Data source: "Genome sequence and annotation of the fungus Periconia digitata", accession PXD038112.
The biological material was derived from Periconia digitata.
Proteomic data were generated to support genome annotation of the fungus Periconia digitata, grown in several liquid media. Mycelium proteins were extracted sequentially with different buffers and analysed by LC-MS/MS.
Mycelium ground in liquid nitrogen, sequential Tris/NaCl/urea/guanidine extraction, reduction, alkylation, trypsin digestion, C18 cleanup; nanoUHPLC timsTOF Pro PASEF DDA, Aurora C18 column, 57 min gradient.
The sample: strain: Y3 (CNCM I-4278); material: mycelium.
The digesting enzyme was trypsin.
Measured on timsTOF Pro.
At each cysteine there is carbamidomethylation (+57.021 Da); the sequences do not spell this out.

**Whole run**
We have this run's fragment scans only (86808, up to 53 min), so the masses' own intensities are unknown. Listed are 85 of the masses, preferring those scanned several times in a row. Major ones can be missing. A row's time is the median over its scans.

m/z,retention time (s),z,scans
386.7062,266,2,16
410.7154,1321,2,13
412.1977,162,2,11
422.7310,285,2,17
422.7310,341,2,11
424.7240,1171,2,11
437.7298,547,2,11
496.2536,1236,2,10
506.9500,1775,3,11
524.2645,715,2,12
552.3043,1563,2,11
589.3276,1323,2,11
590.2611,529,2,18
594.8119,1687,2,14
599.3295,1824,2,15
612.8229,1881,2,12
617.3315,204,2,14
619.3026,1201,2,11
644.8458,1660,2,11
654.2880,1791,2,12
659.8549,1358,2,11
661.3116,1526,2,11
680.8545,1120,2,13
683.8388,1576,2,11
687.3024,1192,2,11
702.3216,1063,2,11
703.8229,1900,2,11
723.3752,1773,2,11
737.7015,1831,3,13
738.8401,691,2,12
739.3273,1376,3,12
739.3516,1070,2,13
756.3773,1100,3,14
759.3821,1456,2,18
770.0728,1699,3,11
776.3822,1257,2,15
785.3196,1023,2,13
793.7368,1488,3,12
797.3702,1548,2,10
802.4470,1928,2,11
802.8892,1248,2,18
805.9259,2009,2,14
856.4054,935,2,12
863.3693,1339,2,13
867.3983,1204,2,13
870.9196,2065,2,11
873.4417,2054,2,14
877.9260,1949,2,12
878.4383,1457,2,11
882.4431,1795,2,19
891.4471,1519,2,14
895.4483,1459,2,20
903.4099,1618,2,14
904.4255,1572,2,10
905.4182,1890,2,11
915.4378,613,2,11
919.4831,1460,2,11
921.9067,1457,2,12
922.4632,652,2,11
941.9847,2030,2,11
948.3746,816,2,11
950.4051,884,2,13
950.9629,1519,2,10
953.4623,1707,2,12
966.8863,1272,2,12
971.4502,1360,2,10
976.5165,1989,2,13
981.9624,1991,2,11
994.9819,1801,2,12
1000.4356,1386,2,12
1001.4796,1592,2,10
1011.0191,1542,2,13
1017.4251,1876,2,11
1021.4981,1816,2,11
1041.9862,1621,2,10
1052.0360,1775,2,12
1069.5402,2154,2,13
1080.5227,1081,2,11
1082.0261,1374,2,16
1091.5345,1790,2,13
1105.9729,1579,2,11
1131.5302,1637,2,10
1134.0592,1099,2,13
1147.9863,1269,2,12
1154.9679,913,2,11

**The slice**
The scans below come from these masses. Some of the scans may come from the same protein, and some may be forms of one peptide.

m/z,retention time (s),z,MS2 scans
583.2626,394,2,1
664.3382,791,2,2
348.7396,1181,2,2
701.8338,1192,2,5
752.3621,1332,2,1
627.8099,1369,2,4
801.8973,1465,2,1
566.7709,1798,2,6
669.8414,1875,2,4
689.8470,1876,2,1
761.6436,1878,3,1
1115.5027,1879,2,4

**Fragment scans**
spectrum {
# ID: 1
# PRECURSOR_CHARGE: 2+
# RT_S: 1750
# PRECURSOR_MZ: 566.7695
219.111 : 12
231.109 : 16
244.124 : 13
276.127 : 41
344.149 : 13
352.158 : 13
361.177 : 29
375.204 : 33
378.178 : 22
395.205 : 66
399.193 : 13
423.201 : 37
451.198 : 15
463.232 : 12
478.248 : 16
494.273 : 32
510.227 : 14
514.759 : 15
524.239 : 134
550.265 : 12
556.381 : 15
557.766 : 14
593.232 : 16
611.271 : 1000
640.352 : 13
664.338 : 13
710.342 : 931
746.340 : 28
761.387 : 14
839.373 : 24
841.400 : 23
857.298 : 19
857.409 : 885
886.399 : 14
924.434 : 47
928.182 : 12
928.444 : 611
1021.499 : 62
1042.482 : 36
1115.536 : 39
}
Fragment matches:
FA internal	219.11
b3	276.13
y3-NH3	344.15
y3	361.18
a4	395.21
b4	423.20
y4	524.24
parent-H2O(2+)	557.77
y5	611.27
y6	710.34
y7	857.41
y8	928.44
Possible peptides:
1. GFAFVSYADR - 99%
From: Eukaryotic translation initiation factor 3 subunit G (TIF35, A0A9W4UKA0)

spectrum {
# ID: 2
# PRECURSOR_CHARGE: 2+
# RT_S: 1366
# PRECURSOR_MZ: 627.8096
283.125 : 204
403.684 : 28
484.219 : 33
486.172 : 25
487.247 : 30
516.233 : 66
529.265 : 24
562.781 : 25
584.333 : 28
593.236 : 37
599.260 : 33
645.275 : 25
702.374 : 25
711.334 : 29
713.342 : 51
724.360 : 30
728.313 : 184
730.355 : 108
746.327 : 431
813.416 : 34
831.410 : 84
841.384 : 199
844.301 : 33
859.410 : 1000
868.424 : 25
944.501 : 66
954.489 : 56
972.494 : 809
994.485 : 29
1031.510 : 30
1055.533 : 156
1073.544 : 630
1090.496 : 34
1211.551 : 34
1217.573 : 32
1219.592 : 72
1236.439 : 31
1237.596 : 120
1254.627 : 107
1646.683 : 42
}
Fragment matches:
y2	283.13
b5	516.23
b6	645.28
b7-H2O	728.31
b7	746.33
a8	831.41
b8-H2O	841.38
b8	859.41
a9	944.50
b9-H2O	954.49
b9	972.49
y9-H2O	994.49
b10-H2O	1055.53
b10	1073.54
Possible peptides:
1. NKDGTETIITY - 99%
From: Eukaryotic translation initiation factor 3 subunit G (TIF35, A0A9W4UKA0)

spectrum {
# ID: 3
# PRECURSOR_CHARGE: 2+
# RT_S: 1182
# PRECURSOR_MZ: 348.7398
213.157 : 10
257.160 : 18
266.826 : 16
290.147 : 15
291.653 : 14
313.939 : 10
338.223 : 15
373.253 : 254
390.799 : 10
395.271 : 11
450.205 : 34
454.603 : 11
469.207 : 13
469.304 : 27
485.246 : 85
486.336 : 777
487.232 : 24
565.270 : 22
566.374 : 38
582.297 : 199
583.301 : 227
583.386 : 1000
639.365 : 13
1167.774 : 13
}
Fragment matches: -
Possible peptides: none found

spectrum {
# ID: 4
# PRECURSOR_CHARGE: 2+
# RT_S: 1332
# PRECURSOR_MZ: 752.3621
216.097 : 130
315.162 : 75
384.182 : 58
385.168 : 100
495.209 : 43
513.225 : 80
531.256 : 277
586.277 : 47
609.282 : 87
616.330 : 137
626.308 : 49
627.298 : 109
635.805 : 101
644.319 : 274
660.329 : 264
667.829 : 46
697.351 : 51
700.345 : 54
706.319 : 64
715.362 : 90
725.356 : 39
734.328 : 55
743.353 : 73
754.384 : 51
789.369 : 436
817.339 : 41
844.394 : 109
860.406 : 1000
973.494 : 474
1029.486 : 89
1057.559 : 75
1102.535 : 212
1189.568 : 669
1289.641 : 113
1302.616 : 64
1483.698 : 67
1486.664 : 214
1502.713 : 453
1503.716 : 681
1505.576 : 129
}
Fragment matches:
b2	216.10
b3	315.16
b4-H2O	384.18
b4-NH3	385.17
b5-H2O	513.23
y10-H2O(2+)	586.28
a6	616.33
b6-H2O	626.31
b6-NH3	627.30
y11-H2O(2+)	635.81
b6	644.32
y5	660.33
b7-H2O	697.35
b7	715.36
parent-H2O(2+)	743.35
y6	789.37
b8	844.39
y7	860.41
y8	973.49
y9	1102.54
y10	1189.57
parent	1503.72
Possible peptides:
1. TNVSEIAEEQDLR - 99%
From: Eukaryotic translation initiation factor 3 subunit G (TIF35, A0A9W4UKA0)

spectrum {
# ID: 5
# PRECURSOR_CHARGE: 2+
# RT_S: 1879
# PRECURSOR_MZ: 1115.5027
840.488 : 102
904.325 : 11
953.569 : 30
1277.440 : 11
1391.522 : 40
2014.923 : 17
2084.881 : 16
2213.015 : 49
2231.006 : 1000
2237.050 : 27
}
Fragment matches:
y7	840.49
b8	904.33
y8	953.57
b11	1277.44
Possible peptides:
1. TDWAADDEEDELPQNQIIK - 60%
From: Eukaryotic translation initiation factor 3 subunit G (TIF35, A0A9W4UKA0), if the peptide is right

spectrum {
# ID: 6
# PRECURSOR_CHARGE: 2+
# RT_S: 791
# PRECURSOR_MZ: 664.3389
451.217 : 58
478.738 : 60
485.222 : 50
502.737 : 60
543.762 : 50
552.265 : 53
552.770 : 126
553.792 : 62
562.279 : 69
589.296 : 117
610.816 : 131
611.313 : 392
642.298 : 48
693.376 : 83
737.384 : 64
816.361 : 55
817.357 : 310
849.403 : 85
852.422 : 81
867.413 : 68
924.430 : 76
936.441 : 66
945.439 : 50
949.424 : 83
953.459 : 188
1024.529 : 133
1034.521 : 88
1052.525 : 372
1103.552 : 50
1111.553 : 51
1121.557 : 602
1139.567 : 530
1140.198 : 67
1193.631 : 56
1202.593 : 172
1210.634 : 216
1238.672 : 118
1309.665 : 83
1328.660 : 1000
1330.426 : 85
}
Fragment matches:
b13-H2O(2+)	610.82
b13-NH3(2+)	611.31
PQTDTV internal	642.30
b8	737.38
b9	852.42
b10-NH3	936.44
b10	953.46
a11	1024.53
b11-H2O	1034.52
b11	1052.53
b12-H2O	1121.56
b12	1139.57
Possible peptides:
1. GKPAGPQTDTVSVA - 80%
From: Eukaryotic translation initiation factor 3 subunit G (TIF35, A0A9W4UKA0), if the peptide is right

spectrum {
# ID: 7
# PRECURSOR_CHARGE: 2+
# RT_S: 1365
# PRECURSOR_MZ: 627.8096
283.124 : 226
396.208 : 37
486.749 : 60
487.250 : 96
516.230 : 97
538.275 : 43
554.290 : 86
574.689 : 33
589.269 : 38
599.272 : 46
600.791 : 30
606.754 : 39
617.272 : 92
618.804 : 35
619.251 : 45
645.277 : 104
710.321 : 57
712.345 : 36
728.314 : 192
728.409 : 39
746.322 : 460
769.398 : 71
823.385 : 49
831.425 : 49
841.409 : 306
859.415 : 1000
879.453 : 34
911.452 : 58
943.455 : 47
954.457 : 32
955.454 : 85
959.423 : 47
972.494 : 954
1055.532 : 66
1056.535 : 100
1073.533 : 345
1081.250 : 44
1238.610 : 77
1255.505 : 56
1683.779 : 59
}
Same precursor as scan 2 and at about the same time. Shared peaks include that scan's b5, b6, b7, b8, b9, b10 and y2.
Fragment matches:
y2	283.12
y3	396.21
b9(2+)	486.75
b5	516.23
parent-H2O(2+)	618.80
b6	645.28
b7-H2O	728.31
b7	746.32
b8	859.42
b9-NH3	955.45
b9	972.49
b10-H2O	1055.53
b10	1073.53
Possible peptides:
1. NKDGTETIITY - 99%
From: Eukaryotic translation initiation factor 3 subunit G (TIF35, A0A9W4UKA0)

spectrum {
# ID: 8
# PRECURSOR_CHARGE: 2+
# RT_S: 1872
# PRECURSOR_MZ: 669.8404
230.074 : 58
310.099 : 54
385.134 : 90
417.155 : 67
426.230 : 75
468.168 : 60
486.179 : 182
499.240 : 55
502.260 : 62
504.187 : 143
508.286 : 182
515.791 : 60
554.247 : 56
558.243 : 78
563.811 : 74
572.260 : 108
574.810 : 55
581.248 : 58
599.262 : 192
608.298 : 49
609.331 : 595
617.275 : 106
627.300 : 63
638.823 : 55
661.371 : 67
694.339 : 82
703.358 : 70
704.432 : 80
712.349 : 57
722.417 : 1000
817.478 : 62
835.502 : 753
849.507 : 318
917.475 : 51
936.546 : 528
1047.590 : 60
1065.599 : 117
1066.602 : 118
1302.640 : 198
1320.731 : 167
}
Fragment matches:
b4-H2O	385.13
b5-H2O	486.18
b5	504.19
y4	508.29
y10-H2O(2+)	574.81
b6-H2O	599.26
y5	609.33
b6	617.28
b7-H2O	712.35
y6	722.42
y7	835.50
y8	936.55
y9-H2O	1047.59
y9	1065.60
y9 13C	1066.60
Possible peptides:
1. DGTETIITYAVR - 99%
From: Eukaryotic translation initiation factor 3 subunit G (TIF35, A0A9W4UKA0)

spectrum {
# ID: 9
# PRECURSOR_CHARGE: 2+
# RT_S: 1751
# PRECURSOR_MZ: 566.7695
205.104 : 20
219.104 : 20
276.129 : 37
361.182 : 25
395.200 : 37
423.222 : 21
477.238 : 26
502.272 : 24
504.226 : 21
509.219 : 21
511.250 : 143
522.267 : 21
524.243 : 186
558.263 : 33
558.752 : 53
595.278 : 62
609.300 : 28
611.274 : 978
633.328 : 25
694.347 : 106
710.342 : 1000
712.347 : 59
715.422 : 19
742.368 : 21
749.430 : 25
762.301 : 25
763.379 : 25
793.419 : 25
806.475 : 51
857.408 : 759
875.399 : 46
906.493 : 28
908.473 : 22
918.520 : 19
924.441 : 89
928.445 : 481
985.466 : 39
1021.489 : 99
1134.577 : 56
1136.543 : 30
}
Same precursor as scan 1 and at about the same time. Shared peaks include scan 1's b3, y3, y4, y5, y6, y7 and y8.
Fragment matches:
b3	276.13
y3	361.18
b5	522.27
y4	524.24
parent-NH3(2+)	558.26
b6	609.30
y5	611.27
y6	710.34
y7	857.41
y8	928.45
Possible peptides:
1. GFAFVSYADR - 99%
From: Eukaryotic translation initiation factor 3 subunit G (TIF35, A0A9W4UKA0)

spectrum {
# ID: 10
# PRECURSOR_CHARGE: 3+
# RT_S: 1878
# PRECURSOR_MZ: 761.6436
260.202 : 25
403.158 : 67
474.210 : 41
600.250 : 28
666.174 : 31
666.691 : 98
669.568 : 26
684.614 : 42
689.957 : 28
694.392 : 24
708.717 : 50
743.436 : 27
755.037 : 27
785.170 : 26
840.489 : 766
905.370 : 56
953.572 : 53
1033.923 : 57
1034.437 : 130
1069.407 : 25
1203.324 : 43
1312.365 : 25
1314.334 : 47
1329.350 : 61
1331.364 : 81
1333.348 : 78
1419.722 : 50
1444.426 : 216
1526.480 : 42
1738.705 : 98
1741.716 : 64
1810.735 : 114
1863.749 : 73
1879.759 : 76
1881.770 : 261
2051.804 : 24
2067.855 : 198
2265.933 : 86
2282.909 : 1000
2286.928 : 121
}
Fragment matches:
b3	403.16
y6	743.44
y7	840.49
y15(2+)	905.37
y8	953.57
y17(2+)	1033.92
y16-NH3	1863.75
parent	2282.91
Possible peptides:
1. TDWAADDEEDELPQNQIIK with an iron(III) ion in place of three protons (+52.911 Da) (unlocalised) - 40%
From: Eukaryotic translation initiation factor 3 subunit G (TIF35, A0A9W4UKA0), if the peptide is right

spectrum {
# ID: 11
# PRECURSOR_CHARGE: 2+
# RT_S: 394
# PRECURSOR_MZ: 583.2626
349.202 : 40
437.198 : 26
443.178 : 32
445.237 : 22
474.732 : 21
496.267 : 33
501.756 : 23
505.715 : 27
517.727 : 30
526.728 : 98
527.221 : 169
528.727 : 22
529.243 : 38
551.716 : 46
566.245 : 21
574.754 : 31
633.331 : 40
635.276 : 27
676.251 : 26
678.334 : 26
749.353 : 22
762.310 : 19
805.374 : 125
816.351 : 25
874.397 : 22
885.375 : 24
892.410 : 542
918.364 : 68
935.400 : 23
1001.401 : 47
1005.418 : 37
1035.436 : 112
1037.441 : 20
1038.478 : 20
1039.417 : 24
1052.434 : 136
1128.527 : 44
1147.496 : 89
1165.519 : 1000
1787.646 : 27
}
Fragment matches:
y3	349.20
y4	496.27
y9-H2O(2+)	517.73
y9(2+)	526.73
parent-NH3(2+)	574.75
y5	633.33
y7	805.37
y8-H2O	874.40
y8	892.41
b8	918.36
b9-H2O	1001.40
y9-NH3	1035.44
y9	1052.43
parent	1165.52
Possible peptides:
1. ICSGDHFTTK - 99%
From: Eukaryotic translation initiation factor 3 subunit G (TIF35, A0A9W4UKA0)

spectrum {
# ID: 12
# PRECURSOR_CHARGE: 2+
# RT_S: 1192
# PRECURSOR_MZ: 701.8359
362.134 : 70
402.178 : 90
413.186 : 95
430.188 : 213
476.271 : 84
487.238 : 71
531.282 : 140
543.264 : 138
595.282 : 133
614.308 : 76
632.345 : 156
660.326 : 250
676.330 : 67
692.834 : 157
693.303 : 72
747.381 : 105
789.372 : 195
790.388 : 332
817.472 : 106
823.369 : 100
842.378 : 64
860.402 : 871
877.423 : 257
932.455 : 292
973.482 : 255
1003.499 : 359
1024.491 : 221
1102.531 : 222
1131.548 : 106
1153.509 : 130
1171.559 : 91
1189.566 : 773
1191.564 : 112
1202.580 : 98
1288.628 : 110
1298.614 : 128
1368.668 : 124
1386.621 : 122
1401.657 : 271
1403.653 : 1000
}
Relative to scan 4, the neutral mass is about 101.05 Da lighter. Shared peaks include scan 4's y5, y6, y7, y8, y9 and y10. Moved by the same mass: that scan's b6 to 543.26 (b5 here), b7 to 614.31 (b6 here).
Fragment matches:
b4	430.19
y8(2+)	487.24
y4	531.28
b5	543.26
y10(2+)	595.28
b6	614.31
y5	660.33
parent-H2O(2+)	692.83
y6	789.37
y7-H2O	842.38
y7	860.40
y8	973.48
y9	1102.53
y10-H2O	1171.56
y10	1189.57
y11	1288.63
Possible peptides:
1. NVSEIAEEQDLR - 99%
From: Eukaryotic translation initiation factor 3 subunit G (TIF35, A0A9W4UKA0)

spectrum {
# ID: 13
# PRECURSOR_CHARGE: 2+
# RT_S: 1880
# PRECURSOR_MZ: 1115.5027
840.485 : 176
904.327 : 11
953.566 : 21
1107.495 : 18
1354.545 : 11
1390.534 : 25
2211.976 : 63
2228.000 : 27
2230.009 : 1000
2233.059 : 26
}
Fragment matches:
y7	840.49
b8	904.33
y8	953.57
b12	1390.53
parent	2230.01
Possible peptides:
1. TDWAADDEEDELPQNQIIK - 60%
From: Eukaryotic translation initiation factor 3 subunit G (TIF35, A0A9W4UKA0), if the peptide is right

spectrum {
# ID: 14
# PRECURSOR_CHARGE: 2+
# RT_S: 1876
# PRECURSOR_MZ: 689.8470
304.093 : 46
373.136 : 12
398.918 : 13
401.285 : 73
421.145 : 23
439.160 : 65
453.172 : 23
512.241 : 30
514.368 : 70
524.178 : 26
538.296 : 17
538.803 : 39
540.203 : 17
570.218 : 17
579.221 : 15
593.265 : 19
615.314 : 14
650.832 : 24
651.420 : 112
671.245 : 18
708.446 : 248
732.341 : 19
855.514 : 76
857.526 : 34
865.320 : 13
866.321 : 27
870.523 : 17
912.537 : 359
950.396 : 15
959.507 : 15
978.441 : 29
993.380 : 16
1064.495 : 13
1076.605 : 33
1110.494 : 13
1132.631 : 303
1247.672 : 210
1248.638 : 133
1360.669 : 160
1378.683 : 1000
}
Fragment matches:
b3	304.09
y3	401.29
y4	514.37
b5	524.18
y9(2+)	538.30
y11-H2O(2+)	615.31
y5	651.42
b6	671.25
y6	708.45
y7	855.51
b8	865.32
y8	912.54
y10	1132.63
parent	1378.68
Possible peptides:
1. MDGYGFGHLILR - 99%
From: Eukaryotic translation initiation factor 3 subunit G (TIF35, A0A9W4UKA0)

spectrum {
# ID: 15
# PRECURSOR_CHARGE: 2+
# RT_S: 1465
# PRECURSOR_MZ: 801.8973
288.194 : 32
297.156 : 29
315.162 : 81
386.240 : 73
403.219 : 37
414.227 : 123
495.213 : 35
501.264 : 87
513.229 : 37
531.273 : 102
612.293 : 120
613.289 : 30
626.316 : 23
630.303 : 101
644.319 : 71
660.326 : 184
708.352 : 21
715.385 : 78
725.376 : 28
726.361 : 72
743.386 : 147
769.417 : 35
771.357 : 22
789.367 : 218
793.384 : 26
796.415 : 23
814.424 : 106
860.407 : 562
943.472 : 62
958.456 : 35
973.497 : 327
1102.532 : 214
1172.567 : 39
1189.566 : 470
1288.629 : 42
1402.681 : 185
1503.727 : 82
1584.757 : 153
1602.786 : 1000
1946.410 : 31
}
Compared with scan 4, this peptide measures about 99.07 Da heavier. Shared peaks include that scan's y5, y6, y7, y8, y9 and y10. Moved by the same mass: scan 4's b2 to 315.16 (b3 here), b3 to 414.23 (b4 here), b6 to 743.39 (b7 here), b7 to 814.42 (b8 here), b8 to 943.47 (b9 here).
Fragment matches:
b3-H2O	297.16
b3	315.16
a4	386.24
b4	414.23
b5	501.26
b6-H2O	612.29
b6-NH3	613.29
b6	630.30
y5	660.33
b7-H2O	725.38
b7-NH3	726.36
b7	743.39
y6-H2O	771.36
y6	789.37
parent-NH3(2+)	793.38
b8-H2O	796.42
b8	814.42
y7	860.41
b9	943.47
y8	973.50
y9	1102.53
y10	1189.57
y11	1288.63
y12	1402.68
y13	1503.73
parent	1602.79
Possible peptides:
1. VTNVSEIAEEQDLR - 99%
From: Eukaryotic translation initiation factor 3 subunit G (TIF35, A0A9W4UKA0)

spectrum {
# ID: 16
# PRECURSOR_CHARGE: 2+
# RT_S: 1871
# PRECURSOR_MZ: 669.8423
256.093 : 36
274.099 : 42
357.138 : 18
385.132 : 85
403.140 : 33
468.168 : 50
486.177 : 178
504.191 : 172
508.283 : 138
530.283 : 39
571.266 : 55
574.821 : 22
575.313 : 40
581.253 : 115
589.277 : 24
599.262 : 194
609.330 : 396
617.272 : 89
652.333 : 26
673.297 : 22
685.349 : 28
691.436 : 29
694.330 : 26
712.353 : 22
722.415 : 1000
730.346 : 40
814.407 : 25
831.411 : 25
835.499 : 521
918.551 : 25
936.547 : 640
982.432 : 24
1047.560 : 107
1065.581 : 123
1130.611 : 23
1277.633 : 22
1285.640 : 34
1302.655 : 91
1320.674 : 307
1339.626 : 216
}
Same precursor as scan 8 and at about the same time. The peaks in common include that scan's b5, b6, y4, y5, y6, y7, y8 and y9.
Fragment matches:
b3-H2O	256.09
b3	274.10
b4-H2O	385.13
b4	403.14
b5-H2O	486.18
b5	504.19
y4	508.28
y10-H2O(2+)	574.82
y10-NH3(2+)	575.31
a6	589.28
b6-H2O	599.26
y5	609.33
b6	617.27
b7-H2O	712.35
y6	722.42
b7	730.35
b8	831.41
y7	835.50
y8-H2O	918.55
y8	936.55
y9-H2O	1047.56
y9	1065.58
Possible peptides:
1. DGTETIITYAVR - 99%
From: Eukaryotic translation initiation factor 3 subunit G (TIF35, A0A9W4UKA0)

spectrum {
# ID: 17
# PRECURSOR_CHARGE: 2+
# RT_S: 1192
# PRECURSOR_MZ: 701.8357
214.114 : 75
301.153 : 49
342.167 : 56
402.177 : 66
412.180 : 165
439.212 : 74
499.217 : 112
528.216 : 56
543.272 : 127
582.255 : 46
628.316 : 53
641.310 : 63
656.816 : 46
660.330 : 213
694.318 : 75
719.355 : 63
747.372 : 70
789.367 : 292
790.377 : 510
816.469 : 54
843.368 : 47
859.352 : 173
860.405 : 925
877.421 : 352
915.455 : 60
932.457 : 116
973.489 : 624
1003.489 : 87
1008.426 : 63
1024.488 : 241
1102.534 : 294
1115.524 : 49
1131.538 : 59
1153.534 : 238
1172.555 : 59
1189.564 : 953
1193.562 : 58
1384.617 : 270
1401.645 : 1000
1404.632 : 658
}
The same precursor as scan 12 and at about the same time. Recurring here: scan 12's b5, y5, y6, y7, y8, y9 and y10.
Fragment matches:
b2	214.11
b3	301.15
b4-H2O	412.18
b5	543.27
y5	660.33
y6	789.37
y7-NH3	843.37
y7	860.41
y8	973.49
y9	1102.53
y10-NH3	1172.56
y10	1189.56
Possible peptides:
1. NVSEIAEEQDLR - 99%
From: Eukaryotic translation initiation factor 3 subunit G (TIF35, A0A9W4UKA0)

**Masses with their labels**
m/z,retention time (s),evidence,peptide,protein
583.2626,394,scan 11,ICSGDHFTTK,TIF35
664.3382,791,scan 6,GKPAGPQTDTVSVA (uncertain),"TIF35, if the peptide is right"
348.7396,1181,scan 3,unassigned,-
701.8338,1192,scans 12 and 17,NVSEIAEEQDLR,TIF35
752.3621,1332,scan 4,TNVSEIAEEQDLR,TIF35
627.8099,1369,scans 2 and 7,NKDGTETIITY,TIF35
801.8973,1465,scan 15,VTNVSEIAEEQDLR,TIF35
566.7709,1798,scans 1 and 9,GFAFVSYADR,TIF35
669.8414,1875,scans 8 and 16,DGTETIITYAVR,TIF35
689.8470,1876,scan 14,MDGYGFGHLILR,TIF35
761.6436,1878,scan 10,"TDWAADDEEDELPQNQIIK plus an iron(III) ion in place of three protons (+52.911 Da), site not determined (only a guess)","TIF35, if the peptide is right"
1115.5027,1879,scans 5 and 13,TDWAADDEEDELPQNQIIK (uncertain),"TIF35, if the peptide is right"

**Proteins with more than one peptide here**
- Scans 1, 2, 4, 7, 8, 9, 11, 12, 14, 15, 16 and 17: 8 peptides of Eukaryotic translation initiation factor 3 subunit G (TIF35, A0A9W4UKA0). These scans cover residues 27-40, 129-138, 203-216, 241-250 and 260-271 of its 281 residues. Scans 5, 6, 10 and 13 may belong here too.